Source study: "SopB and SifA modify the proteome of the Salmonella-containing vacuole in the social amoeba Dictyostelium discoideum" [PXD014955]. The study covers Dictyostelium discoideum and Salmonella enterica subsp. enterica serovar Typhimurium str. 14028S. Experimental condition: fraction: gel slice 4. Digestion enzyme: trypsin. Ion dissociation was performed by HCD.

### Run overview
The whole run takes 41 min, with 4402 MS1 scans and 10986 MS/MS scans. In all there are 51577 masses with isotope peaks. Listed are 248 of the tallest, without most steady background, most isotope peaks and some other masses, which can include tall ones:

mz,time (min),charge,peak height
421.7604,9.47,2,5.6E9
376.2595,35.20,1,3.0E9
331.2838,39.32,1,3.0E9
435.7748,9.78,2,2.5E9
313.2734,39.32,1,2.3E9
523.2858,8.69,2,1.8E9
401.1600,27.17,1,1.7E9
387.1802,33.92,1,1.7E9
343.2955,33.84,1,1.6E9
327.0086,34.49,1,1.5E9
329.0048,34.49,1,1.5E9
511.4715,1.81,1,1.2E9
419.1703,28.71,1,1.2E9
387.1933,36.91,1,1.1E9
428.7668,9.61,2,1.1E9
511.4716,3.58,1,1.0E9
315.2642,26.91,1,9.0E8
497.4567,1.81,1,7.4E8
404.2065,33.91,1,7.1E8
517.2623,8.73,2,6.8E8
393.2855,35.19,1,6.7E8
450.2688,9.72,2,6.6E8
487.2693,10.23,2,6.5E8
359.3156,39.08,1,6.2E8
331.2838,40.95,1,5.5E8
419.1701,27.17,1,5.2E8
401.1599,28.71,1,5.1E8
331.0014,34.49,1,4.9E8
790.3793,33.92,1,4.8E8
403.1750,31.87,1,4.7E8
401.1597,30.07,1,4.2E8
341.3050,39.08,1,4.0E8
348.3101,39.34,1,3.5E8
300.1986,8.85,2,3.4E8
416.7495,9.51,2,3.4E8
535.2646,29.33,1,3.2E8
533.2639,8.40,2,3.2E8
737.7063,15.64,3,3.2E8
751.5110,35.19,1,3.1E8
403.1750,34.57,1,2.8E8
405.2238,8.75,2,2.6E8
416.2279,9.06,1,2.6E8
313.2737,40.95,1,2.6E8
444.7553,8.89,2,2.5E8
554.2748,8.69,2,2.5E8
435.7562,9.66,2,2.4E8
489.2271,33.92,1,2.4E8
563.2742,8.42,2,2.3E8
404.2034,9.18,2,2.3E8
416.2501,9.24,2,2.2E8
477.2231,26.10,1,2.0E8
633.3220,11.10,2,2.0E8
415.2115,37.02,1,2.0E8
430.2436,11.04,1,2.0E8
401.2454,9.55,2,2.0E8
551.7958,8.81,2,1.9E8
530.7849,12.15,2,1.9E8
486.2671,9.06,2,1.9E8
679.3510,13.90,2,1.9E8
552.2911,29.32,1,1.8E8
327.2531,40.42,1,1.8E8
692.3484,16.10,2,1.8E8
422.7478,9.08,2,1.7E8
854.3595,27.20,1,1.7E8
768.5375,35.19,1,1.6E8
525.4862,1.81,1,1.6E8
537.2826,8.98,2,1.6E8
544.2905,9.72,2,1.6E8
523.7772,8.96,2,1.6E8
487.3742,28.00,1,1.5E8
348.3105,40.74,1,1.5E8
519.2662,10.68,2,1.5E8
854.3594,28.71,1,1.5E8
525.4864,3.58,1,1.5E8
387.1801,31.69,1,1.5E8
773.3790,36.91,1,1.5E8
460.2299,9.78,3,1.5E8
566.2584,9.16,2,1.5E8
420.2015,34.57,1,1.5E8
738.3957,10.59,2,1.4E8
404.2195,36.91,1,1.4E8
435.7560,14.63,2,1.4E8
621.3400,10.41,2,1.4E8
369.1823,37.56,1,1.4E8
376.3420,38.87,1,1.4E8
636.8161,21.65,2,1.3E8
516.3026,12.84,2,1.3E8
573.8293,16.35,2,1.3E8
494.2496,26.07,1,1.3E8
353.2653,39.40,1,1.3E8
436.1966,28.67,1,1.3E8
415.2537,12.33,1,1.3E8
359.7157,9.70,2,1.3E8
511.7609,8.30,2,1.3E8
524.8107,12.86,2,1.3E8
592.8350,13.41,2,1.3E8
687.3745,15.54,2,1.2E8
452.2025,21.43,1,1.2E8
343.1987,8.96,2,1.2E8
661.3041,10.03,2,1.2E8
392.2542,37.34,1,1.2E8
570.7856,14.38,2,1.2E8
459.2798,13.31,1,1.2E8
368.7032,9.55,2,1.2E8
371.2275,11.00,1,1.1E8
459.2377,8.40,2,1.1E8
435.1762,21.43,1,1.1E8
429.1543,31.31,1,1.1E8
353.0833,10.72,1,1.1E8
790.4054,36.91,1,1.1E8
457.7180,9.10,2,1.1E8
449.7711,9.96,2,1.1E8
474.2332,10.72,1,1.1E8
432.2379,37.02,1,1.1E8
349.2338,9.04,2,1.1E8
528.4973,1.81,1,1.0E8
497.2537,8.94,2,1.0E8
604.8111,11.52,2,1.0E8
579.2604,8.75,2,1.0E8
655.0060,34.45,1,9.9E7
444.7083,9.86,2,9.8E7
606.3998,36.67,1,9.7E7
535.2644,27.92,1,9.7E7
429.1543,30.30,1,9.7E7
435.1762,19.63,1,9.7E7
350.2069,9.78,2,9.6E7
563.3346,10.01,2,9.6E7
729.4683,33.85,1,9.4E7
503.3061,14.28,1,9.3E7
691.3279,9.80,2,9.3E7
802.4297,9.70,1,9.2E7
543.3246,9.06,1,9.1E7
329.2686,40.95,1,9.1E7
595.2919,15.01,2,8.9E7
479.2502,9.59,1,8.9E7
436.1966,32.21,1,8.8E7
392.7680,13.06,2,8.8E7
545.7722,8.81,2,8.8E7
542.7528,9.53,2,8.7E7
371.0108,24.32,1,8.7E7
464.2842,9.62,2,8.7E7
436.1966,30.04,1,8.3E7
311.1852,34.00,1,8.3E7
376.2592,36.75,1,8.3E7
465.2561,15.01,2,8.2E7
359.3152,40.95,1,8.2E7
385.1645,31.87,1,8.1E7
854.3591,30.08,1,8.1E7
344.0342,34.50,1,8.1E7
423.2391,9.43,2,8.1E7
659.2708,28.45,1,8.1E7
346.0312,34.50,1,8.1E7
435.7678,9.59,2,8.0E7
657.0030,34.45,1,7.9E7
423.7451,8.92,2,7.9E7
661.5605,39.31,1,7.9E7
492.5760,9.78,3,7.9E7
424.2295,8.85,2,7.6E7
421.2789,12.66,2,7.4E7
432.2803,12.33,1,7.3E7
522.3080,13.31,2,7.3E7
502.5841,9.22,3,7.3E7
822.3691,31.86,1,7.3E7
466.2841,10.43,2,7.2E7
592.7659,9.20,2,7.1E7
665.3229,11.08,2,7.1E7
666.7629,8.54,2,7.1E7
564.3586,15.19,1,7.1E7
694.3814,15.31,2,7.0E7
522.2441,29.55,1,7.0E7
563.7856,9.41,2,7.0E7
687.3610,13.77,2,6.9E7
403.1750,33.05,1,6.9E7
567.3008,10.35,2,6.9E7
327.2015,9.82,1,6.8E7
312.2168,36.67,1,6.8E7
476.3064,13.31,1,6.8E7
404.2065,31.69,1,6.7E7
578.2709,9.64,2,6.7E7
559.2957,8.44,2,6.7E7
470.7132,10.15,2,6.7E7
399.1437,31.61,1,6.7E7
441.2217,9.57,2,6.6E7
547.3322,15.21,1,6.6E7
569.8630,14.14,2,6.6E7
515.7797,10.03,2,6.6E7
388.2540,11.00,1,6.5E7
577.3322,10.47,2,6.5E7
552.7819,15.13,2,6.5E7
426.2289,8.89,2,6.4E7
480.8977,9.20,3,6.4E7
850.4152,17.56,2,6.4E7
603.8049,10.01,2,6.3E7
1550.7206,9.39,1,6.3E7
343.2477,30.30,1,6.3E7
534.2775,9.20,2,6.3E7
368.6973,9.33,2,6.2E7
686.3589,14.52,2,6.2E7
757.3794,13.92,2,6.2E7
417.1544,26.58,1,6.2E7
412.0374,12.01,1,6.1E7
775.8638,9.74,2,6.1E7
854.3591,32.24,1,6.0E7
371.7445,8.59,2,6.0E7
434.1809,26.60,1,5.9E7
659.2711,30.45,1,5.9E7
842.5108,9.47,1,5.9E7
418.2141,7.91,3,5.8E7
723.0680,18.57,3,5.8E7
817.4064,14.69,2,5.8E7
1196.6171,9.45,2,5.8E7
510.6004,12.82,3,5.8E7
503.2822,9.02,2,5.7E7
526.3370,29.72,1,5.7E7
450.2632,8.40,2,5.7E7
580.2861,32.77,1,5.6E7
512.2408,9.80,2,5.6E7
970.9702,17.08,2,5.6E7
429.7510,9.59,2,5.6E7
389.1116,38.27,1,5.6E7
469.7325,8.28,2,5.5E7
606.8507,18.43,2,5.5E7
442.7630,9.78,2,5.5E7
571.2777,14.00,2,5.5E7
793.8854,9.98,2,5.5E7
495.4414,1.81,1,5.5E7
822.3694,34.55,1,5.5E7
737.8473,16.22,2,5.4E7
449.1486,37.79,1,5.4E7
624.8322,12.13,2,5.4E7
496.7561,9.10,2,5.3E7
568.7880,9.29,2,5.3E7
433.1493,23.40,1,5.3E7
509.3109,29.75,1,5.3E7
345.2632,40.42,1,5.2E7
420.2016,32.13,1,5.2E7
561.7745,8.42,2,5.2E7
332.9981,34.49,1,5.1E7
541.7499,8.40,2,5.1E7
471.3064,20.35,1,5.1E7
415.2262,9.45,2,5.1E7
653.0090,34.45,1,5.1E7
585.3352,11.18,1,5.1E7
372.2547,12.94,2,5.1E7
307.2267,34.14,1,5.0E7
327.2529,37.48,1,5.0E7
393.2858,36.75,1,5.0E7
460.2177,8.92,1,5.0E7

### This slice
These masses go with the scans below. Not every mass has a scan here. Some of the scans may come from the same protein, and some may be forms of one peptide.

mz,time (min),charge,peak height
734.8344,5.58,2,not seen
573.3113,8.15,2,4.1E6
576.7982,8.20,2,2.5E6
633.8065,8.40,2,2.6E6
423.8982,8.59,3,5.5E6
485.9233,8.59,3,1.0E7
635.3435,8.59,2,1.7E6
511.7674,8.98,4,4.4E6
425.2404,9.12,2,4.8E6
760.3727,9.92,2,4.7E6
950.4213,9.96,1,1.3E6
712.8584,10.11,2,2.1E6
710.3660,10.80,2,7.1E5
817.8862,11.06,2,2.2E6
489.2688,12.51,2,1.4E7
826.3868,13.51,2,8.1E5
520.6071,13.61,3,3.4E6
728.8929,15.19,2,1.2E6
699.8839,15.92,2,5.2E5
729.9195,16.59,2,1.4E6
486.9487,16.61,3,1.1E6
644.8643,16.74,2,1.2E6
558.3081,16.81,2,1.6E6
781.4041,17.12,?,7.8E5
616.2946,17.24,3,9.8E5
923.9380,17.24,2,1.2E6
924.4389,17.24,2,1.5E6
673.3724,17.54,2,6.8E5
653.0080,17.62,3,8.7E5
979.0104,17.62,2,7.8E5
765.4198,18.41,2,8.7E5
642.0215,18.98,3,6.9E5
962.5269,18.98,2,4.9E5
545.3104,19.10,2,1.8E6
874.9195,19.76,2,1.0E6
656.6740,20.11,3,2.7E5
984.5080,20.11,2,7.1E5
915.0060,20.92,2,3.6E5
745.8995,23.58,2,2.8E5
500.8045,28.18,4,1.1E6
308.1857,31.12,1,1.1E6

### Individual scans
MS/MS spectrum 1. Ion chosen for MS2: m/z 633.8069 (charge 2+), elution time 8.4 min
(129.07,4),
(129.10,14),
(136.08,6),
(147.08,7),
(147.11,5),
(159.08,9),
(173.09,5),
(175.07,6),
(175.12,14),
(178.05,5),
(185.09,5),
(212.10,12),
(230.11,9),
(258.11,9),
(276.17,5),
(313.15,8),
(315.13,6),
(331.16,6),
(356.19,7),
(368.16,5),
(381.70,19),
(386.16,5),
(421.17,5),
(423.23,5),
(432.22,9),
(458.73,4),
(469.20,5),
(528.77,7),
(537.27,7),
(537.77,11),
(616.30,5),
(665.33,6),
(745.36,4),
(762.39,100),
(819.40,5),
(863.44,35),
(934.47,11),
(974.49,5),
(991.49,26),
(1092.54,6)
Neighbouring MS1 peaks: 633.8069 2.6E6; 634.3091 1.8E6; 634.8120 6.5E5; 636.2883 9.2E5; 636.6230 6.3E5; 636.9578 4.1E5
Top candidate: SSTGATPQNFTR (99%)
Fragment ions: 175.12 y1, 276.17 y2, 537.27 y4, 665.33 y5, 762.39 y6, 381.70 y6^2+, 863.44 y7, 432.22 y7^2+, 934.47 y8, 991.49 y9, 1092.54 y10, 175.07 b2, 745.36 y6-17, 458.73 y8-18^2+, 537.77 y10-18^2+, 258.11 b3-18, 315.13 b4-18, 386.16 b5-18, 147.08 a2, 129.07 int(GA), 159.08 int(TG), 173.09 int(AT), 212.10 int(TGA-18), 230.11 int(TGA), 331.16 int(TGAT)

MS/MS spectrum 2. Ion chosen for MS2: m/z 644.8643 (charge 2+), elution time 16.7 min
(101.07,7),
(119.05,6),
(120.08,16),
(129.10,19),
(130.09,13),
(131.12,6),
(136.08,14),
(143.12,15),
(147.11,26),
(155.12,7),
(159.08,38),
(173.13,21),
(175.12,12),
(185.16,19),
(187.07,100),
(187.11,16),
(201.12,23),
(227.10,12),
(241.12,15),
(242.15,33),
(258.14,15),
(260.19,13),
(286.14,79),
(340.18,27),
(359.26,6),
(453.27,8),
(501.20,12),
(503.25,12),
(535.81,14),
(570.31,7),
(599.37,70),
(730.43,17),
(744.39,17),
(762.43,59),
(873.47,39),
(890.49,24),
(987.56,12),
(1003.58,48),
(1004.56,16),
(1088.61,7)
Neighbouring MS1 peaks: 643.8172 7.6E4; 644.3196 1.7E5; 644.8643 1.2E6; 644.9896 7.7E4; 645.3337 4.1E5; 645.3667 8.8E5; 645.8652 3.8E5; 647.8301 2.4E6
Top candidate: DAVLQYPELIK (90%)
Fragment ions: 147.11 y1, 260.19 y2, 599.37 y5, 762.43 y6, 890.49 y7, 1003.58 y8, 187.07 b2, 286.14 b3, 129.10 y1-18, 130.09 y1-17, 873.47 y7-17, 159.08 a2, 258.14 a3, 227.10 int(PE), 242.15 int(LQ), 340.18 int(PEL), 453.27 int(PELI), 503.25 int(YPEL), 101.07 immonium Q, 136.08 immonium Y

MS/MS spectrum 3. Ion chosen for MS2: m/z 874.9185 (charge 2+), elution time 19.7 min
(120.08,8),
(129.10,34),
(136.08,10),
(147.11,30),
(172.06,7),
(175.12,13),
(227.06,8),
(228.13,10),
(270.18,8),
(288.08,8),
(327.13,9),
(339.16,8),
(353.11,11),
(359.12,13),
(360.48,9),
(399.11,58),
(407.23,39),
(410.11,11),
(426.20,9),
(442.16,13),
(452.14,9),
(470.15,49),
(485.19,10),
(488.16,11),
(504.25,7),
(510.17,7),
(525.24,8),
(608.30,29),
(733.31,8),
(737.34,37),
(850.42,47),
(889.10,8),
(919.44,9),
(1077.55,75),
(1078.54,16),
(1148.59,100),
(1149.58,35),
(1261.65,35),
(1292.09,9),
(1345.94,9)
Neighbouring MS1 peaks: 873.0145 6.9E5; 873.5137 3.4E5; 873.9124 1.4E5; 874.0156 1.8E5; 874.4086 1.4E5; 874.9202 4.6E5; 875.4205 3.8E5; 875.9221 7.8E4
Top candidate: EDGDALANLLESNPYK (99%)
Fragment ions: 147.11 y1, 407.23 y3, 608.30 y5, 737.34 y6, 850.42 y7, 1077.55 y9, 1148.59 y10, 488.16 b5, 129.10 y1-18, 504.25 y4-17, 227.06 b2-18, 399.11 b4-18, 470.15 b5-18, 228.13 int(NL), 288.08 int(DGD), 359.12 int(DGDA), 136.08 immonium Y

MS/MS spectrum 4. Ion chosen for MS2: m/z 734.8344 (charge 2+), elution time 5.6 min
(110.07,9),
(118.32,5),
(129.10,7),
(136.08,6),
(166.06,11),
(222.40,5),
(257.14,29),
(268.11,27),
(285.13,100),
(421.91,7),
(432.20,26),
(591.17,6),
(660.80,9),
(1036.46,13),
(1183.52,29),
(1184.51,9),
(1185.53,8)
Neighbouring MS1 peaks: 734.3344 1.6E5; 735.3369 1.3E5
Top candidate: FHFSGSNSNNTQK selected as M+1 (90%)
Fragment ions: 1036.46 y10, 1183.52 y11, 660.80 y12^2+, 285.13 b2, 432.20 b3, 129.10 y1-18, 257.14 a2, 110.07 immonium H

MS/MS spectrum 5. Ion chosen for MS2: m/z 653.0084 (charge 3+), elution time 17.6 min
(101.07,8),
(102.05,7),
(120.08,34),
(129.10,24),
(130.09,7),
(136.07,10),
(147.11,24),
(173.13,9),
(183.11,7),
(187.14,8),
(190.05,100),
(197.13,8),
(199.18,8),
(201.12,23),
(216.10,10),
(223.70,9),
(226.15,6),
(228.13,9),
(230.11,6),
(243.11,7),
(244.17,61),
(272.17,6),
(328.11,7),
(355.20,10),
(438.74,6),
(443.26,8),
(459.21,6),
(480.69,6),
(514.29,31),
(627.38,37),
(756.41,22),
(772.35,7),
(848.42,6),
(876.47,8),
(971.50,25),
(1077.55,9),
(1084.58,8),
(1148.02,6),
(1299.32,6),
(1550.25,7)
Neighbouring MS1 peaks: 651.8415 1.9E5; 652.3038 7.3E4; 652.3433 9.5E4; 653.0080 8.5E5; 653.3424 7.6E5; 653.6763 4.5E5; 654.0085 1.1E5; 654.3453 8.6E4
Top candidate: (ac)-M(ox)LNQNLTISQEIAAQPK (99%)
Fragment ions: 147.11 y1, 244.17 y2, 443.26 y4, 514.29 y5, 627.38 y6, 756.41 y7, 971.50 y9, 1084.58 y10, 190.05 b1, 772.35 b6, 129.10 y1-18, 130.09 y1-17, 226.15 y2-18, 355.20 y3-17, 173.13 int(IS-28), 183.11 int(IS-18), 201.12 int(IS), 216.10 int(SQ), 228.13 int(LN), 243.11 int(NQ), 101.07 immonium Q, 102.05 immonium E

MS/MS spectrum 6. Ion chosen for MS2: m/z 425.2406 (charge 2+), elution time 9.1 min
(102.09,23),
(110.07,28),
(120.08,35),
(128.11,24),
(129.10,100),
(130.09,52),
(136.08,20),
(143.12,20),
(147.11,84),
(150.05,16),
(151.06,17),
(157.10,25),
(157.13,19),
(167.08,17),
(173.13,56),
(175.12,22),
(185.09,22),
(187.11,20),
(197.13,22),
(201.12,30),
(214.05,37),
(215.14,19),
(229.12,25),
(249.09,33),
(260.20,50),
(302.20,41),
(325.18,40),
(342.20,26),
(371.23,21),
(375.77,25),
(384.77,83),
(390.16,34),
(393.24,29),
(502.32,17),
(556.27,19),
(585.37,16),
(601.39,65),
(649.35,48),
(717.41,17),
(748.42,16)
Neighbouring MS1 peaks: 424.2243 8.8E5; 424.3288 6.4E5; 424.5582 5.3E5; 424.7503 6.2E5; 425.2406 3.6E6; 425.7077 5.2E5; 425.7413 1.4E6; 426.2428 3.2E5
Top candidate: TM(ox)VEILK (99%)
Fragment ions: 147.11 y1, 260.20 y2, 502.32 y4, 601.39 y5, 748.42 y6, 249.09 b2, 129.10 y1-18, 130.09 y1-17, 185.09 b2-64, 393.24 precursor-64^2+, 342.20 int(VEI)

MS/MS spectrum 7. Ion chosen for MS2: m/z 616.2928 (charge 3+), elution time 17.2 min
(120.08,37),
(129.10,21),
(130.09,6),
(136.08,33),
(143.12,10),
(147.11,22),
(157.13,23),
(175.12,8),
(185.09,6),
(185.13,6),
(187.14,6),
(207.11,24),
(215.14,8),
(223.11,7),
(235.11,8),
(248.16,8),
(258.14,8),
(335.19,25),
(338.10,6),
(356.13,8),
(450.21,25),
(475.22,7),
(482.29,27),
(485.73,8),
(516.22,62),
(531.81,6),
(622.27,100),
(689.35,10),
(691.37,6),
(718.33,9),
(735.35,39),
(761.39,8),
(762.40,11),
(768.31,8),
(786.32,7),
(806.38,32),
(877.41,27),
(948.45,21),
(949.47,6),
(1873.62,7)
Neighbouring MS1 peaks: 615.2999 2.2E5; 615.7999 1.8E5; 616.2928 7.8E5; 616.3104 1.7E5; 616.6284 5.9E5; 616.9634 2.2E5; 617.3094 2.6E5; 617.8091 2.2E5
Top candidate: YATEYSALAAAIGDDSTK (99%)
Fragment ions: 147.11 y1, 248.16 y2, 335.19 y3, 450.21 y4, 622.27 y6, 735.35 y7, 806.38 y8, 877.41 y9, 948.45 y10, 235.11 b2, 786.32 b7, 129.10 y1-18, 130.09 y1-17, 718.33 y7-17, 768.31 b7-18, 207.11 a2, 157.13 int(AL-28), 185.13 int(AL), 136.08 immonium Y

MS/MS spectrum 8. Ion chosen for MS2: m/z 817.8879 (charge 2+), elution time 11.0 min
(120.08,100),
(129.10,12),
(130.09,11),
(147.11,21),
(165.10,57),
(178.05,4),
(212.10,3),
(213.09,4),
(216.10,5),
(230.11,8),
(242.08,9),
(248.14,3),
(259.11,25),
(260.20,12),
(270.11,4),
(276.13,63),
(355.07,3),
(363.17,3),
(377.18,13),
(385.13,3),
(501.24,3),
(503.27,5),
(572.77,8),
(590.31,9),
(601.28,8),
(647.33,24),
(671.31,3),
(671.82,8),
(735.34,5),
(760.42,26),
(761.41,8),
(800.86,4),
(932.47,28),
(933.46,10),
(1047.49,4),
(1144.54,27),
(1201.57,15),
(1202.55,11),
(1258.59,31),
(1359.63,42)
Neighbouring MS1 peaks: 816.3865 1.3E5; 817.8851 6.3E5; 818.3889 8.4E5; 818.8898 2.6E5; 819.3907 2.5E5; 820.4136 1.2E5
Top candidate: FQTGGPDGDLGSNEIK (99%)
Fragment ions: 147.11 y1, 260.20 y2, 503.27 y4, 590.31 y5, 647.33 y6, 760.42 y7, 932.47 y9, 1047.49 y10, 1144.54 y11, 572.77 y11^2+, 1201.57 y12, 601.28 y12^2+, 1258.59 y13, 1359.63 y14, 276.13 b2, 377.18 b3, 129.10 y1-18, 130.09 y1-17, 671.31 y14-18^2+, 671.82 y14-17^2+, 735.34 y15-18^2+, 259.11 b2-17, 248.14 a2, 212.10 int(GGP), 213.09 int(PD), 216.10 int(TGG), 230.11 int(QT), 270.11 int(GPD), 385.13 int(PDGD), 120.08 immonium F

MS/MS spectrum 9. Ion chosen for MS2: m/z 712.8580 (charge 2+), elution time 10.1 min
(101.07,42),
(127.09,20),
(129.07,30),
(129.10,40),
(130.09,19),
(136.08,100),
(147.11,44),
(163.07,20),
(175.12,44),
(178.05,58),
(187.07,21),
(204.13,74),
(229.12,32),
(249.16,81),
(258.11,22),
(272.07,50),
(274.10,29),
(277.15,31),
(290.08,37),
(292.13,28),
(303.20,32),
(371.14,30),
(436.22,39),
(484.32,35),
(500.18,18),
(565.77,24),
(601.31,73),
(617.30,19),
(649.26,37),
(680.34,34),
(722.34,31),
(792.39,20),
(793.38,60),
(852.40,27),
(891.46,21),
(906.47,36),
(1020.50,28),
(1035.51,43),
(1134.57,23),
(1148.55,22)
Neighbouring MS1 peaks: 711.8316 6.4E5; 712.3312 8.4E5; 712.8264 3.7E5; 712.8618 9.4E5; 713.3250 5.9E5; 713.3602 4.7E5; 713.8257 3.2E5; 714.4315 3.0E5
Top candidate: IYQEVM(ox)NEVVGK (99%)
Fragment ions: 147.11 y1, 204.13 y2, 303.20 y3, 792.39 y7, 891.46 y8, 1020.50 y9, 1148.55 y10, 277.15 b2, 129.10 y1-18, 130.09 y1-17, 565.77 y10-18^2+, 249.16 a2, 101.07 immonium Q, 136.08 immonium Y
Apparently also in the isolation window: EC(cam)VELANSC(cam)LTK, charge 2, m/z 712.33; its peaks: 290.08 b2, 793.38 y7, 906.47 y8, 1035.51 y9, 1134.57 y10

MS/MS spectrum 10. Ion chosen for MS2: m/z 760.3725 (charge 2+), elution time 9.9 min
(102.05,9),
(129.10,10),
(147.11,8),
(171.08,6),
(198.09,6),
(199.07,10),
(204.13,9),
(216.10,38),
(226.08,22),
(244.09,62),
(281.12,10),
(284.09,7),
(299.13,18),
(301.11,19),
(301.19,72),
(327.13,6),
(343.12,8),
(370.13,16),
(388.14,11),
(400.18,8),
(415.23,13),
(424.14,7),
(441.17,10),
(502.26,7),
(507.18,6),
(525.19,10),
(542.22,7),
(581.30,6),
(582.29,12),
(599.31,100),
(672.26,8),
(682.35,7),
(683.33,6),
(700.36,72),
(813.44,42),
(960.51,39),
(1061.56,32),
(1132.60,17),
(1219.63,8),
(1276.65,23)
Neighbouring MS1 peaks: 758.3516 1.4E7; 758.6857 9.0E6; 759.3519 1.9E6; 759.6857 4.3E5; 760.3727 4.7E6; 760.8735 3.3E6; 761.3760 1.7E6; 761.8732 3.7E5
Top candidate: NEGSATFITPSNPGK (99%)
Fragment ions: 147.11 y1, 204.13 y2, 301.19 y3, 415.23 y4, 502.26 y5, 599.31 y6, 700.36 y7, 813.44 y8, 960.51 y9, 1061.56 y10, 1132.60 y11, 1219.63 y12, 1276.65 y13, 244.09 b2, 301.11 b3, 388.14 b4, 129.10 y1-18, 581.30 y6-18, 582.29 y6-17, 682.35 y7-18, 683.33 y7-17, 226.08 b2-18, 284.09 b3-17, 370.13 b4-18, 441.17 b5-18, 542.22 b6-18, 216.10 a2, 281.12 int(PSN-18), 299.13 int(PSN), 400.18 int(TPSN), 102.05 immonium E

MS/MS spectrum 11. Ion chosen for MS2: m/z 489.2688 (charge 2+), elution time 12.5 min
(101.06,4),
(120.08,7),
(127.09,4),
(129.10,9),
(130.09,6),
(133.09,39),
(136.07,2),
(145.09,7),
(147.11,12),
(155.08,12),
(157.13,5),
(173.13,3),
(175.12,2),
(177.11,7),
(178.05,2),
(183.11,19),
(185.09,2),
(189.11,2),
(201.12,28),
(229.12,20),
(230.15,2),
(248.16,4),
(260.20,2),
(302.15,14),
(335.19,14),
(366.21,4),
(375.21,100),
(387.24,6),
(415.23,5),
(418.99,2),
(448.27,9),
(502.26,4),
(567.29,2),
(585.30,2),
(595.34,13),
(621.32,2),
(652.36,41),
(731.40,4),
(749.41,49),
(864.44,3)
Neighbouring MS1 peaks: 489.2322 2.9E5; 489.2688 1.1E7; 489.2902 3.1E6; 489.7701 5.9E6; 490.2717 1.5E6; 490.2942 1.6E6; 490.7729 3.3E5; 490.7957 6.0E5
Top candidate: LDPGFLSTK (99%)
Fragment ions: 147.11 y1, 248.16 y2, 335.19 y3, 448.27 y4, 595.34 y5, 652.36 y6, 749.41 y7, 375.21 y7^2+, 864.44 y8, 229.12 b2, 129.10 y1-18, 130.09 y1-17, 230.15 y2-18, 731.40 y7-18, 366.21 y7-18^2+, 201.12 a2, 127.09 int(PG-28), 155.08 int(PG), 302.15 int(PGF), 415.23 int(PGFL), 502.26 int(PGFLS), 120.08 immonium F

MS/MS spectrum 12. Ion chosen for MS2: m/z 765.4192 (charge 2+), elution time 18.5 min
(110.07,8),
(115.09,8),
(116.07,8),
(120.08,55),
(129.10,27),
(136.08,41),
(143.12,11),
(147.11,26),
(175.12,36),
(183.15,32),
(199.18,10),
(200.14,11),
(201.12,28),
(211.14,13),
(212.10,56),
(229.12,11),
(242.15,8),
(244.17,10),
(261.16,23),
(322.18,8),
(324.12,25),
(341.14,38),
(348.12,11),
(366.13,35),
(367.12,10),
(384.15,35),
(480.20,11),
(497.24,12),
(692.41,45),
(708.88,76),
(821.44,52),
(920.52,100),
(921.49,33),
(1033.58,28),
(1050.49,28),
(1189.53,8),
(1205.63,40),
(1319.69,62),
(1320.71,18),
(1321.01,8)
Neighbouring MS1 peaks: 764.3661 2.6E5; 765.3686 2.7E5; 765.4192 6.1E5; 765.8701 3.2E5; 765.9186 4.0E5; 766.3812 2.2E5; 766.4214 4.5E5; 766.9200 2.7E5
Top candidate: LPNGDIVESGLIFR (99%)
Fragment ions: 175.12 y1, 322.18 y2, 692.41 y6, 821.44 y7, 920.52 y8, 1205.63 y11, 1319.69 y12, 708.88 y13^2+, 211.14 b2, 497.24 b5, 480.20 b5-17, 183.15 a2, 201.12 int(DI-28), 212.10 int(PN), 229.12 int(DI), 261.16 int(IF), 384.15 int(PNGD), 120.08 immonium F

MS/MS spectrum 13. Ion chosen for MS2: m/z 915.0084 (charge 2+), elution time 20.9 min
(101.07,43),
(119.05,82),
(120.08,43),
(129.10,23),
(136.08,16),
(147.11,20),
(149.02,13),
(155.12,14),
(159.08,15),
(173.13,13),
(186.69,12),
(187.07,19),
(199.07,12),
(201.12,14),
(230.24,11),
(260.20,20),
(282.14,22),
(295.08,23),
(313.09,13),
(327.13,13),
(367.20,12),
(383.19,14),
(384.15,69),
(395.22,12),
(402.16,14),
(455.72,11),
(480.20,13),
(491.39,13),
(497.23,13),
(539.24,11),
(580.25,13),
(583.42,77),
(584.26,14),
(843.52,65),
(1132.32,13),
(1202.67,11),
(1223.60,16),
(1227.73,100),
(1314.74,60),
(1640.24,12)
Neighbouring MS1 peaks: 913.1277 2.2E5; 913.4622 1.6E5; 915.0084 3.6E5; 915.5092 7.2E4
Top candidate: DAQSLSPSSLPYPLILK (99%)
Fragment ions: 147.11 y1, 260.20 y2, 583.42 y5, 843.52 y7, 1227.73 y11, 187.07 b2, 402.16 b4, 129.10 y1-18, 384.15 b4-18, 497.23 b5-18, 584.26 b6-18, 159.08 a2, 173.13 int(SL-28), 201.12 int(SL), 101.07 immonium Q, 136.08 immonium Y

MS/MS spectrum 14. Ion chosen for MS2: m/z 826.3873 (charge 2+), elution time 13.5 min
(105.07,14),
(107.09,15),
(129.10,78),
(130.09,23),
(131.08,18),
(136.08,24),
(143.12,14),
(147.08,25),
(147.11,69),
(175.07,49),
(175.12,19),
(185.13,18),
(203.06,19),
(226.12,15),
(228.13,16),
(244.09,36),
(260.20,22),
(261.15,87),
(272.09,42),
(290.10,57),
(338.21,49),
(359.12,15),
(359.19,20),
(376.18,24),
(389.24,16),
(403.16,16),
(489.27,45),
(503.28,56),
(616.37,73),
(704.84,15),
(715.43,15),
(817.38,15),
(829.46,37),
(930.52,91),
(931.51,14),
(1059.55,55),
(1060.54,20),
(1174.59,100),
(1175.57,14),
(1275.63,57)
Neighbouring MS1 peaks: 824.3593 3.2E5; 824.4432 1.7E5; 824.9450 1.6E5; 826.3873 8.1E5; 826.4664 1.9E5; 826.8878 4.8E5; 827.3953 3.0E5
Top candidate: SSDSTDETNVLNEIK (99%)
Fragment ions: 147.11 y1, 260.20 y2, 389.24 y3, 503.28 y4, 616.37 y5, 715.43 y6, 829.46 y7, 930.52 y8, 1059.55 y9, 1174.59 y10, 1275.63 y11, 175.07 b2, 290.10 b3, 129.10 y1-18, 130.09 y1-17, 272.09 b3-18, 359.12 b4-18, 147.08 a2, 817.38 precursor-18^2+, 203.06 int(SD), 228.13 int(LN), 244.09 int(NE)

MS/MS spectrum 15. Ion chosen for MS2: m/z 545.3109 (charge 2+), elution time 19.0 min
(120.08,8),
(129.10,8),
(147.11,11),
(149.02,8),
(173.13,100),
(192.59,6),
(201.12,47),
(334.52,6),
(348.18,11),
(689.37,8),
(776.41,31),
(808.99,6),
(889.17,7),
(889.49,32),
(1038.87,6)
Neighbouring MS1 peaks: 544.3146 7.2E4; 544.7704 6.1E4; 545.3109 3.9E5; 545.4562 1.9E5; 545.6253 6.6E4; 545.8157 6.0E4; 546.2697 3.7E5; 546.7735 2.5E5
Top candidate: SILSDLLSNK (99%)
Fragment ions: 147.11 y1, 348.18 y3, 689.37 y6, 776.41 y7, 889.49 y8, 201.12 b2, 129.10 y1-18, 173.13 a2

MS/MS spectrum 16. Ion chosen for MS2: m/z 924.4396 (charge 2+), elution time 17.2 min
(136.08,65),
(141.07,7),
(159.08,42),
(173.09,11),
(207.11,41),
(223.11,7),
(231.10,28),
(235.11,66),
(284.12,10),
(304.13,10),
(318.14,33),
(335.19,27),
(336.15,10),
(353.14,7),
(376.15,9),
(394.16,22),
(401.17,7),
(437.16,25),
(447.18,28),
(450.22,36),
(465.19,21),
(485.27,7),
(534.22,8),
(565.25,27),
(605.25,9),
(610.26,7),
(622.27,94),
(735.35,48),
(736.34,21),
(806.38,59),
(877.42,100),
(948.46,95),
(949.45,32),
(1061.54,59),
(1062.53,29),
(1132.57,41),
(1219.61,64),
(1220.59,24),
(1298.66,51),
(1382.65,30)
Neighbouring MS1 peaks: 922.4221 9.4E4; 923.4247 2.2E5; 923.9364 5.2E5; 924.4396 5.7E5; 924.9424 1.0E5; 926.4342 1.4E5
Top candidate: YATEYSALAAAIGDDSTK selected as M+1 (99%)
Fragment ions: 335.19 y3, 450.22 y4, 565.25 y5, 622.27 y6, 735.35 y7, 806.38 y8, 877.42 y9, 948.46 y10, 1061.54 y11, 1132.57 y12, 1219.61 y13, 235.11 b2, 336.15 b3, 465.19 b4, 318.14 b3-18, 447.18 b4-18, 610.26 b5-18, 207.11 a2, 141.07 int(SA-18), 159.08 int(SA), 173.09 int(AT), 231.10 int(TE), 376.15 int(TEY-18), 394.16 int(TEY), 136.08 immonium Y

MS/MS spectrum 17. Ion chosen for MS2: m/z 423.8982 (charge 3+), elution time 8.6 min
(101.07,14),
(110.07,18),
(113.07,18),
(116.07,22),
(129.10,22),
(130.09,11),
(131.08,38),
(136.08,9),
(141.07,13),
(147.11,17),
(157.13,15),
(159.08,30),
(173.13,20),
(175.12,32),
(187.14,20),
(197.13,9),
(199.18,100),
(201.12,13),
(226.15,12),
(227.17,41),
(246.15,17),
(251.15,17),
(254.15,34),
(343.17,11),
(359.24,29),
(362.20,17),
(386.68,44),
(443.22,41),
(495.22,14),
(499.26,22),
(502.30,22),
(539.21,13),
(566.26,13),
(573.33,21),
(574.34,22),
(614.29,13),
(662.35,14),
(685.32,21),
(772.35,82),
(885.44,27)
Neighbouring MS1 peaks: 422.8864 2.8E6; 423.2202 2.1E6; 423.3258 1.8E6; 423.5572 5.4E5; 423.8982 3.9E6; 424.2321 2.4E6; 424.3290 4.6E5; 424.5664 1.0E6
Top candidate: GTILLSADHQSK (99%)
Fragment ions: 147.11 y1, 362.20 y3, 499.26 y4, 614.29 y5, 685.32 y6, 343.17 y6^2+, 772.35 y7, 386.68 y7^2+, 885.44 y8, 443.22 y8^2+, 159.08 b2, 129.10 y1-18, 130.09 y1-17, 141.07 b2-18, 254.15 b3-18, 131.08 a2, 173.13 int(LS-28), 199.18 int(IL-28), 201.12 int(LS), 227.17 int(IL), 101.07 immonium Q, 110.07 immonium H

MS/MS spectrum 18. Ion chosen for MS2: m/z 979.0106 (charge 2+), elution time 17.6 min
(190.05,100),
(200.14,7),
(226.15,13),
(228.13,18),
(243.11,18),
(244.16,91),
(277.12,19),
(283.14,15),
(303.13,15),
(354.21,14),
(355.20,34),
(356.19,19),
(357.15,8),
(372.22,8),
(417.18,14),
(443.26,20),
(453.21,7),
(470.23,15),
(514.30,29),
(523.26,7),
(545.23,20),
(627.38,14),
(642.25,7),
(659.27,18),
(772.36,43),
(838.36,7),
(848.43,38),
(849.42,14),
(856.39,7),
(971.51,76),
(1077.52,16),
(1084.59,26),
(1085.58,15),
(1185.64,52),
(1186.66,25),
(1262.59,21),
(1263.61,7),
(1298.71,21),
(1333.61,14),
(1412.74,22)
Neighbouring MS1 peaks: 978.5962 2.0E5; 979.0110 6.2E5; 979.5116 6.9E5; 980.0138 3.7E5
Same neutral mass as scan 5, in a different charge state and at about the same time. Recurring here: that scan's b1, b6, y2, y4, y5, y6, y9 and y10.
Top candidate: (ac)-M(ox)LNQNLTISQEIAAQPK (99%)
Fragment ions: 244.16 y2, 372.22 y3, 443.26 y4, 514.30 y5, 627.38 y6, 971.51 y9, 1084.59 y10, 1185.64 y11, 1298.71 y12, 190.05 b1, 303.13 b2, 417.18 b3, 545.23 b4, 659.27 b5, 772.36 b6, 226.15 y2-18, 354.21 y3-18, 355.20 y3-17, 642.25 b5-17, 200.14 int(LN-28), 228.13 int(LN), 243.11 int(NQ), 356.19 int(LNQ), 357.15 int(NQN), 470.23 int(LNQN)

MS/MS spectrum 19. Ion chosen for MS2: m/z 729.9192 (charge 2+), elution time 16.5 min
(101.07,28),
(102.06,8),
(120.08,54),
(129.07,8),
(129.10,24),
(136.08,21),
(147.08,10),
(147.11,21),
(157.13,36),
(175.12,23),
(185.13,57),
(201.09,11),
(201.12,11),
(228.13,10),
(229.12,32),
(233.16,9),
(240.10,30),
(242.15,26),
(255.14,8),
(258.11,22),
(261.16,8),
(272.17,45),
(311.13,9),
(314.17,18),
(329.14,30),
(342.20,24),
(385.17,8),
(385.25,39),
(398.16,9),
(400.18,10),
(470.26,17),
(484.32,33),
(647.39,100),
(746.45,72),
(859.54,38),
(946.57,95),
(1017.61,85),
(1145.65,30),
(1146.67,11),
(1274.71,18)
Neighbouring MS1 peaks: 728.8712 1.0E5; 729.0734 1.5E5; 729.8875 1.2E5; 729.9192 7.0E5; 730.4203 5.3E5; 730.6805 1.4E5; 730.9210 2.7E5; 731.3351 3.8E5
Top candidate: IAEQASLVYVLPR (99%)
Fragment ions: 175.12 y1, 272.17 y2, 385.25 y3, 484.32 y4, 647.39 y5, 746.45 y6, 859.54 y7, 946.57 y8, 1017.61 y9, 1145.65 y10, 1274.71 y11, 185.13 b2, 314.17 b3, 255.14 y2-17, 157.13 a2, 201.09 int(AE), 201.12 int(SL), 240.10 int(EQ-18), 258.11 int(EQ), 311.13 int(AEQ-18), 329.14 int(AEQ), 400.18 int(AEQA), 101.07 immonium Q, 102.06 immonium E, 136.08 immonium Y

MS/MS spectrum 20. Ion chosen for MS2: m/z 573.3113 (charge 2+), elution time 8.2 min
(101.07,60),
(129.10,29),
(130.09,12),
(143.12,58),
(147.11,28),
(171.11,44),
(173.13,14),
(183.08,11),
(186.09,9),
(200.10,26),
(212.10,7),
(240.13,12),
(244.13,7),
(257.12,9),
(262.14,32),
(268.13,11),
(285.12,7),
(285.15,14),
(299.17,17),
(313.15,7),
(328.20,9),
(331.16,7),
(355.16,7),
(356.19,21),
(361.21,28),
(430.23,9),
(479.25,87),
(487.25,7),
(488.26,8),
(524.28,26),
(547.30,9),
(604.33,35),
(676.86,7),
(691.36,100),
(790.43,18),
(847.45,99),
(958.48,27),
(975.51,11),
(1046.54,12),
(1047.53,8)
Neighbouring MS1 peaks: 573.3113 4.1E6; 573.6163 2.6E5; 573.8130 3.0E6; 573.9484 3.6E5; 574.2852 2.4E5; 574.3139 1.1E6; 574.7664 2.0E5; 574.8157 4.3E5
Top candidate: VAQGVSGSVVDK (99%)
Fragment ions: 147.11 y1, 262.14 y2, 361.21 y3, 547.30 y5, 604.33 y6, 691.36 y7, 790.43 y8, 847.45 y9, 975.51 y10, 488.26 y10^2+, 1046.54 y11, 171.11 b2, 299.17 b3, 356.19 b4, 129.10 y1-18, 130.09 y1-17, 244.13 y2-18, 958.48 y10-17, 479.25 y10-18^2+, 524.28 b6-18, 143.12 a2, 328.20 a4, 186.09 int(QG), 200.10 int(AQ), 257.12 int(AQG), 285.15 int(QGV), 331.16 int(VSGS), 101.07 immonium Q

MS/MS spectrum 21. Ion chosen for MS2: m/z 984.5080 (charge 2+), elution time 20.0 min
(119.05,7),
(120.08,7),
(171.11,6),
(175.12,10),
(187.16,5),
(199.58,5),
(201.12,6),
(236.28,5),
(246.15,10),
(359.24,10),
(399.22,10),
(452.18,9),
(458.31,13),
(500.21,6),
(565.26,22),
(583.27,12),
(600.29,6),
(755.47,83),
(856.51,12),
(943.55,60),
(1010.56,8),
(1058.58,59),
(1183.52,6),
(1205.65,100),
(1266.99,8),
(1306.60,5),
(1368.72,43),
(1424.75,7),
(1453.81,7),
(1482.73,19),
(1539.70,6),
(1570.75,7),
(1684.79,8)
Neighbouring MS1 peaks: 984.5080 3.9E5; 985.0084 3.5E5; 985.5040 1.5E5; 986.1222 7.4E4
Top candidate: LGLDSNYFDSTPSIVIAR (99%)
Fragment ions: 175.12 y1, 246.15 y2, 359.24 y3, 458.31 y4, 755.47 y7, 856.51 y8, 943.55 y9, 1058.58 y10, 1205.65 y11, 1368.72 y12, 1482.73 y13, 1684.79 y15, 171.11 b2, 399.22 b4, 600.29 b6, 583.27 b6-17, 201.12 int(SI), 120.08 immonium F

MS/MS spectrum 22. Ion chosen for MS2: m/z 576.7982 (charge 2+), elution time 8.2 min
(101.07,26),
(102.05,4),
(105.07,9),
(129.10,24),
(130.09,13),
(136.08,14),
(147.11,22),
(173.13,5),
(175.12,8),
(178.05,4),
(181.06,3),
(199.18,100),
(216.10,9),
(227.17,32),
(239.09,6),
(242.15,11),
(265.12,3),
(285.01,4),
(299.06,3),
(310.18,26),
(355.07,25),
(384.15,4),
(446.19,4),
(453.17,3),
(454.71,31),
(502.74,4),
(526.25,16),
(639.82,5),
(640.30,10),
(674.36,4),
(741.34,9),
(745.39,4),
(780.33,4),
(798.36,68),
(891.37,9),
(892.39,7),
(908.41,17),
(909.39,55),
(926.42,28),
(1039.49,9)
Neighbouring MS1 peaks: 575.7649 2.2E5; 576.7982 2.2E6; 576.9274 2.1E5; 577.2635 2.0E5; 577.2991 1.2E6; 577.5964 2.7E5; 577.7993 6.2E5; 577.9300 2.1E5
Top candidate: ILQGTNSEYK (99%)
Fragment ions: 147.11 y1, 310.18 y2, 526.25 y4, 741.34 y6, 798.36 y7, 926.42 y8, 1039.49 y9, 227.17 b2, 129.10 y1-18, 130.09 y1-17, 908.41 y8-18, 909.39 y8-17, 454.71 y8-18^2+, 199.18 a2, 216.10 int(TN), 242.15 int(LQ), 101.07 immonium Q, 102.05 immonium E, 136.08 immonium Y

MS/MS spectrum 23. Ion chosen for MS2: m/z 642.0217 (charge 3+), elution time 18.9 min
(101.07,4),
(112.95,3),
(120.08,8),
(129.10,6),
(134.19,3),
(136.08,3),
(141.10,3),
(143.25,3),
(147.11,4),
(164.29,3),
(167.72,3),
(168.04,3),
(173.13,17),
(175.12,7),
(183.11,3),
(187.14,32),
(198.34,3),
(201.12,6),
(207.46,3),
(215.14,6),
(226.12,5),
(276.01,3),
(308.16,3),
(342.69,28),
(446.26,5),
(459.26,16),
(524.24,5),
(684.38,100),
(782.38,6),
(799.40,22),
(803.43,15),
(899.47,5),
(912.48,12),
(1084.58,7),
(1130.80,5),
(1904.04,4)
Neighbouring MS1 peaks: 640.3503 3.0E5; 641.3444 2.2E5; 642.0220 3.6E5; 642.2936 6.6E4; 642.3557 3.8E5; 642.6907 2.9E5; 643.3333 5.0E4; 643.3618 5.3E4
Top candidate: TIGIVDGSGVLLDPQGLNR (90%)
Fragment ions: 175.12 y1, 459.26 y4, 684.38 y6, 342.69 y6^2+, 799.40 y7, 912.48 y8, 215.14 b2, 899.47 b10, 782.38 y7-17, 187.14 a2, 226.12 int(PQ), 101.07 immonium Q

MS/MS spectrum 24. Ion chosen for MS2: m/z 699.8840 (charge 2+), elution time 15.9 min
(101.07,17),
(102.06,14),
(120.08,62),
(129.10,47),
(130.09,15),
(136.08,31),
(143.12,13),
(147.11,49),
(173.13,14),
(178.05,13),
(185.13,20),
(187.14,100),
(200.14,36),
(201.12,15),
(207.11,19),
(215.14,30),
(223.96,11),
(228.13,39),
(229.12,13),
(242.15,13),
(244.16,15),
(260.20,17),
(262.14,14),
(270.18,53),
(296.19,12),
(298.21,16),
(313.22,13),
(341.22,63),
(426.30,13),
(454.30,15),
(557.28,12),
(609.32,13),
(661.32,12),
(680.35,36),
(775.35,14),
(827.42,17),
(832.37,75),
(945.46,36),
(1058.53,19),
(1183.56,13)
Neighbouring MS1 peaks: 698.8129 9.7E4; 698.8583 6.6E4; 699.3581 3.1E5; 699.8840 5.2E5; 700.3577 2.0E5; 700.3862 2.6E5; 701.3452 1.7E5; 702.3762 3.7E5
Top candidate: GVIALLGNGNDDLK (99%)
Fragment ions: 147.11 y1, 260.20 y2, 661.32 y6, 775.35 y7, 832.37 y8, 945.46 y9, 1058.53 y10, 270.18 b3, 341.22 b4, 454.30 b5, 130.09 y1-17, 129.10 a2, 313.22 a4, 426.30 a5, 298.21 int(IAL)

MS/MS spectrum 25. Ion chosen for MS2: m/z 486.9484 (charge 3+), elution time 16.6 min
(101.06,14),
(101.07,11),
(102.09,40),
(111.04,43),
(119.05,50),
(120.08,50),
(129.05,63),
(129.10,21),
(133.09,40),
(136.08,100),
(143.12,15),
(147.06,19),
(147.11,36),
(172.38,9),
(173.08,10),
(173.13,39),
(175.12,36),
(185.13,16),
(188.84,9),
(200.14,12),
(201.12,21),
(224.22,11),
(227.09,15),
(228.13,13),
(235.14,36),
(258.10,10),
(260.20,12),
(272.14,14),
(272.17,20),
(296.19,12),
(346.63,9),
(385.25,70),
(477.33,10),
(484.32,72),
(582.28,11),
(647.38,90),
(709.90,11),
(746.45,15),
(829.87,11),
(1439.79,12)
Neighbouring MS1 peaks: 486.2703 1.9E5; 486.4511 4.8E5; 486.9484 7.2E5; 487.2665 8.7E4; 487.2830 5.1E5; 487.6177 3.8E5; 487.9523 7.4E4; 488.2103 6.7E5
The same neutral mass as scan 19, at another charge and at about the same time. Shared peaks include scan 19's b2, y1, y2, y3, y4, y5 and y6.
Top candidate: IAEQASLVYVLPR (99%)
Fragment ions: 175.12 y1, 272.17 y2, 385.25 y3, 484.32 y4, 647.38 y5, 746.45 y6, 185.13 b2, 101.07 immonium Q, 136.08 immonium Y

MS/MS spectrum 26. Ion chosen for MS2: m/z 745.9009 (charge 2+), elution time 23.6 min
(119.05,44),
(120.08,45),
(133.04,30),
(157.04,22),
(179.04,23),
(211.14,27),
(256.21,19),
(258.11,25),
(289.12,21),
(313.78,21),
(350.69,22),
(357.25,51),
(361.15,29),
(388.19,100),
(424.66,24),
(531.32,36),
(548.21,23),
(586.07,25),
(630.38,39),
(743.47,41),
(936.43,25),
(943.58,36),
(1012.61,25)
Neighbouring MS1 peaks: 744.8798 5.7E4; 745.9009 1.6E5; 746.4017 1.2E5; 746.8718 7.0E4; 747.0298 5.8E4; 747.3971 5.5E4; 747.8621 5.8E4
Top candidate: (pyro)-QYLC(cam)SLLVSSPLK (99%)
Fragment ions: 357.25 y3, 531.32 y5, 630.38 y6, 743.47 y7, 943.58 y9, 388.19 b3, 548.21 b4, 211.14 int(PL), 361.15 int(LC(cam)S), 133.04 immonium C(cam)

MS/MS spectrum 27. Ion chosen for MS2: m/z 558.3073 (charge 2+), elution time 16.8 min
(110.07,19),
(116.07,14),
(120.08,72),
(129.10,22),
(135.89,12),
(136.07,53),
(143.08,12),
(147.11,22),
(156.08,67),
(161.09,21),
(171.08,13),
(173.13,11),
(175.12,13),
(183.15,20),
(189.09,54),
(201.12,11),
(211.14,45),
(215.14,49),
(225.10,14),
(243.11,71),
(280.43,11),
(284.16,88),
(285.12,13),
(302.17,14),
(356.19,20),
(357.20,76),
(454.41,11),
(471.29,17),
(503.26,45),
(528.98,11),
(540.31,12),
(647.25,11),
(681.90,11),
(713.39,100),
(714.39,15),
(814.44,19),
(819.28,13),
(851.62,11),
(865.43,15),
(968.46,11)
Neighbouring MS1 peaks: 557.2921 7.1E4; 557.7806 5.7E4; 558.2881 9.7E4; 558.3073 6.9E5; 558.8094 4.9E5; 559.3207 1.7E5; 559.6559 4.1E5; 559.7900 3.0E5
Top candidate: TSLTPLFLSH (99%)
Fragment ions: 156.08 y1, 243.11 y2, 356.19 y3, 503.26 y4, 713.39 y6, 357.20 y6^2+, 814.44 y7, 189.09 b2, 302.17 b3, 225.10 y2-18, 171.08 b2-18, 284.16 b3-18, 161.09 a2, 173.13 int(SL-28), 183.15 int(PL-28), 201.12 int(SL), 211.14 int(PL), 215.14 int(LT), 471.29 int(PLFL), 110.07 immonium H, 120.08 immonium F

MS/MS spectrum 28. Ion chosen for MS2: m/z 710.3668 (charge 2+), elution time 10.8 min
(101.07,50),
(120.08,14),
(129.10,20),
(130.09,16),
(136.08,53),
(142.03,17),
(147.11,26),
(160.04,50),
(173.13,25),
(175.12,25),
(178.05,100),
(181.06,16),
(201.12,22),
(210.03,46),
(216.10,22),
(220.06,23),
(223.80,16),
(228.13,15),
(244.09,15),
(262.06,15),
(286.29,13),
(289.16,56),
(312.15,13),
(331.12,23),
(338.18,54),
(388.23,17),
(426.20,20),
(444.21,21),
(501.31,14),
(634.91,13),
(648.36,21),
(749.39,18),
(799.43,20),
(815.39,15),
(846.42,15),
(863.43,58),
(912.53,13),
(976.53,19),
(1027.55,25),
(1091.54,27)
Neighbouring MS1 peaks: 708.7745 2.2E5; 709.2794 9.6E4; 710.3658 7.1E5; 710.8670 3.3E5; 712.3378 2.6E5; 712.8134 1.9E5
Top candidate: LSQDLNTM(ox)LVNR (99%)
Fragment ions: 175.12 y1, 289.16 y2, 388.23 y3, 501.31 y4, 648.36 y5, 749.39 y6, 863.43 y7, 976.53 y8, 1091.54 y9, 201.12 b2, 444.21 b4, 846.42 y7-17, 912.53 y8-64, 1027.55 y9-64, 312.15 b3-17, 426.20 b4-18, 173.13 a2, 331.12 int(SQD), 101.07 immonium Q

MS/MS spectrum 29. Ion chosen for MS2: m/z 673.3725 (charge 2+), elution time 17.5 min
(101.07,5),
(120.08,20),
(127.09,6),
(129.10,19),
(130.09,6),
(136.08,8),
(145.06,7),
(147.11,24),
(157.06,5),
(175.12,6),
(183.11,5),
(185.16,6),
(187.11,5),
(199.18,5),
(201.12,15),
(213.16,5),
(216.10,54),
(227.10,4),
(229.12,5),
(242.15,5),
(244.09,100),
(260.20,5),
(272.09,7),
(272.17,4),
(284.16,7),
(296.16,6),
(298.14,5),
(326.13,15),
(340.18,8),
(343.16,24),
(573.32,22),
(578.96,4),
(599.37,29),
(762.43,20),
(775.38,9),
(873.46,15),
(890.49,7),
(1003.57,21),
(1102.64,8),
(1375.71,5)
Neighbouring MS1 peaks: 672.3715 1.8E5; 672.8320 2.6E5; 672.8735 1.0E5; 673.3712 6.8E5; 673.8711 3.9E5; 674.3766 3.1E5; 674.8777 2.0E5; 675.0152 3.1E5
Top candidate: (cam)-DAVLQYPELIK (35%) / D(cam)AVLQYPELIK (35%) / anything else (30%)
The doubt is over which residue is modified.
Fragment ions (first sequence): 147.11 y1, 260.20 y2, 599.37 y5, 762.43 y6, 890.49 y7, 1003.57 y8, 1102.64 y9, 244.09 b2, 343.16 b3, 129.10 y1-18, 130.09 y1-17, 873.46 y7-17, 145.06 a1, 216.10 a2, 185.16 int(VL-28), 213.16 int(VL), 227.10 int(PE), 242.15 int(LQ), 340.18 int(PEL), 101.07 immonium Q, 136.08 immonium Y

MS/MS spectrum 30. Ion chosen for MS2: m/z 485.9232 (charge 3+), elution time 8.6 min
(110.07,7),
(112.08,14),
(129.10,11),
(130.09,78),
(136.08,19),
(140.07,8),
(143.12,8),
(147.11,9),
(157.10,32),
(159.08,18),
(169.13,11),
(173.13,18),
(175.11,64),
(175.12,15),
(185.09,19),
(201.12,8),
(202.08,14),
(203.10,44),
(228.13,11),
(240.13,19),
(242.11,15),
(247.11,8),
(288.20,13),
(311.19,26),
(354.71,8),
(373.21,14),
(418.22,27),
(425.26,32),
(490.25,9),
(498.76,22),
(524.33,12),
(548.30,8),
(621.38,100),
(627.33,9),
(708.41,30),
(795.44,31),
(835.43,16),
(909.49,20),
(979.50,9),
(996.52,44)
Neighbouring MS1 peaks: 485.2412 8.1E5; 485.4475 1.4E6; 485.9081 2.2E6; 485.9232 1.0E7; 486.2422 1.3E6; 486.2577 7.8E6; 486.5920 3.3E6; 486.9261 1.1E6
Top candidate: TTGTVSNSSPVHLR (99%)
Fragment ions: 175.12 y1, 288.20 y2, 425.26 y3, 524.33 y4, 621.38 y5, 311.19 y5^2+, 708.41 y6, 354.71 y6^2+, 795.44 y7, 909.49 y8, 996.52 y9, 498.76 y9^2+, 548.30 y10^2+, 627.33 y12^2+, 203.10 b2, 979.50 y9-17, 490.25 y9-17^2+, 185.09 b2-18, 242.11 b3-18, 175.11 a2, 159.08 int(TG), 173.13 int(TV-28), 201.12 int(TV), 202.08 int(SN), 110.07 immonium H

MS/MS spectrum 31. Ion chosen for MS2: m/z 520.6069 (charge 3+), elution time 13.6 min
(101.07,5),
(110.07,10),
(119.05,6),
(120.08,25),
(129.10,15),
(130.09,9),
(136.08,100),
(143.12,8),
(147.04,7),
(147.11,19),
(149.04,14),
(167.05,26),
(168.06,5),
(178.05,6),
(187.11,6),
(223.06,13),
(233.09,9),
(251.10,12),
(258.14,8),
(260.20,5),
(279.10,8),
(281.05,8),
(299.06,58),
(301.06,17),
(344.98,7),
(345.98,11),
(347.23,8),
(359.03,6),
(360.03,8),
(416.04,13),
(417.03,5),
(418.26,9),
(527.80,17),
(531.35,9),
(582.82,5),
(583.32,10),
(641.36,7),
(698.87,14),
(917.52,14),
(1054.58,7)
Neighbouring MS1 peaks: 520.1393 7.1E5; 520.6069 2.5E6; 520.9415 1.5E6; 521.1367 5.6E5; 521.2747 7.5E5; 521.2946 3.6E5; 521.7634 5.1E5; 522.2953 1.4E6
Top candidate: YDVQHGSEILASIK (99%)
Fragment ions: 147.11 y1, 260.20 y2, 347.23 y3, 418.26 y4, 531.35 y5, 917.52 y9, 1054.58 y10, 527.80 y10^2+, 641.36 y12^2+, 698.87 y13^2+, 279.10 b2, 129.10 y1-18, 130.09 y1-17, 582.82 y11-18^2+, 583.32 y11-17^2+, 251.10 a2, 101.07 immonium Q, 110.07 immonium H, 136.08 immonium Y

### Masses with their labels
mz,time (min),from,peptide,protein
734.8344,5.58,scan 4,FHFSGSNSNNTQK selected as M+1,glud2
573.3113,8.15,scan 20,VAQGVSGSVVDK,impdh
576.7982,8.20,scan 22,ILQGTNSEYK,impdh
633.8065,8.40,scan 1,SSTGATPQNFTR,talA
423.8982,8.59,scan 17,GTILLSADHQSK,glud2
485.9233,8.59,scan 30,TTGTVSNSSPVHLR,glud2
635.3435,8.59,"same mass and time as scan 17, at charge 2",GTILLSADHQSK,glud2
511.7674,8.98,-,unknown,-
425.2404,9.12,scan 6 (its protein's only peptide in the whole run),TM(ox)VEILK,RNA polymerase II degradation factor 1 (Q55BS4) (rests on one peptide)
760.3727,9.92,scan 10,NEGSATFITPSNPGK,glud2
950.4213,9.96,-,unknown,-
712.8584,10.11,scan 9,IYQEVM(ox)NEVVGK,glud2
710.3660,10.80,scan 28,LSQDLNTM(ox)LVNR,gacO
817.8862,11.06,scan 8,FQTGGPDGDLGSNEIK,glud2
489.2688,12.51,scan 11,LDPGFLSTK,glud2
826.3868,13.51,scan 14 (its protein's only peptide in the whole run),SSDSTDETNVLNEIK,"OB fold-containing protein, nucleic acid binding (Q54WC8) (rests on one peptide)"
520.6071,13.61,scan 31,YDVQHGSEILASIK,glud2
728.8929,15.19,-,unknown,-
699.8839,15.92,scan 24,GVIALLGNGNDDLK,talA
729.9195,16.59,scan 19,IAEQASLVYVLPR,glud2
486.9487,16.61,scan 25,IAEQASLVYVLPR,glud2
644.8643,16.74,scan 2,DAVLQYPELIK,glud2
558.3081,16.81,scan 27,TSLTPLFLSH,glud2
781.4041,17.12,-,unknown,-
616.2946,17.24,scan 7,YATEYSALAAAIGDDSTK,glud2
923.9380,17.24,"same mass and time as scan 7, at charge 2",YATEYSALAAAIGDDSTK,glud2
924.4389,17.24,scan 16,YATEYSALAAAIGDDSTK selected as M+1,glud2
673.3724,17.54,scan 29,(cam)-DAVLQYPELIK (only a guess),"glud2, if the peptide is right"
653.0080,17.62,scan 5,(ac)-M(ox)LNQNLTISQEIAAQPK,glud2
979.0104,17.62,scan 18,(ac)-M(ox)LNQNLTISQEIAAQPK,glud2
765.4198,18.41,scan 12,LPNGDIVESGLIFR,glud2
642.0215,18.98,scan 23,TIGIVDGSGVLLDPQGLNR,glud2
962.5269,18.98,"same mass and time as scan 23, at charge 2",TIGIVDGSGVLLDPQGLNR,glud2
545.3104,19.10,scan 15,SILSDLLSNK,glud2
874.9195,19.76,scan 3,EDGDALANLLESNPYK,glud2
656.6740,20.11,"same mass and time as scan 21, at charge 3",LGLDSNYFDSTPSIVIAR,glud2
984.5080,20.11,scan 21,LGLDSNYFDSTPSIVIAR,glud2
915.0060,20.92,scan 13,DAQSLSPSSLPYPLILK,gacO
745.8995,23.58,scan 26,(pyro)-QYLC(cam)SLLVSSPLK,Sacsin/Nov domain-containing protein (Q55EK6)
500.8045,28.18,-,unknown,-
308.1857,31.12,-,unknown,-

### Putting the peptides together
- Scans 1 and 24: 2 peptides of Talin-A (talA, P0CE95). These scans cover residues 441-452 and 2175-2188 of its 2492 residues.
- Scans 2, 3, 4, 5, 7, 8, 9, 10, 11, 12, 15, 16, 17, 18, 19, 21, 23, 25, 27, 30 and 31: 18 peptides of Glutamate dehydrogenase 2 (glud2, Q54VI3). These scans cover residues 1-17, 24-39, 71-88, 115-129, 191-204, 254-265, 344-366, 390-407, 430-440, 449-475, 514-522, 597-608, 714-729, 735-753, 790-803 and 948-957 of its 1042 residues. Scan 29 may belong here too.
- Scans 13 and 28: 2 peptides of Rho GTPase-activating protein gacO (gacO, Q55GP8). These scans cover residues 367-378 and 508-524 of its 684 residues.
- Scans 20 and 22: 2 peptides of Inosine-5'-monophosphate dehydrogenase (impdh, Q54QQ0). These scans cover residues 7-16 and 440-451 of its 515 residues.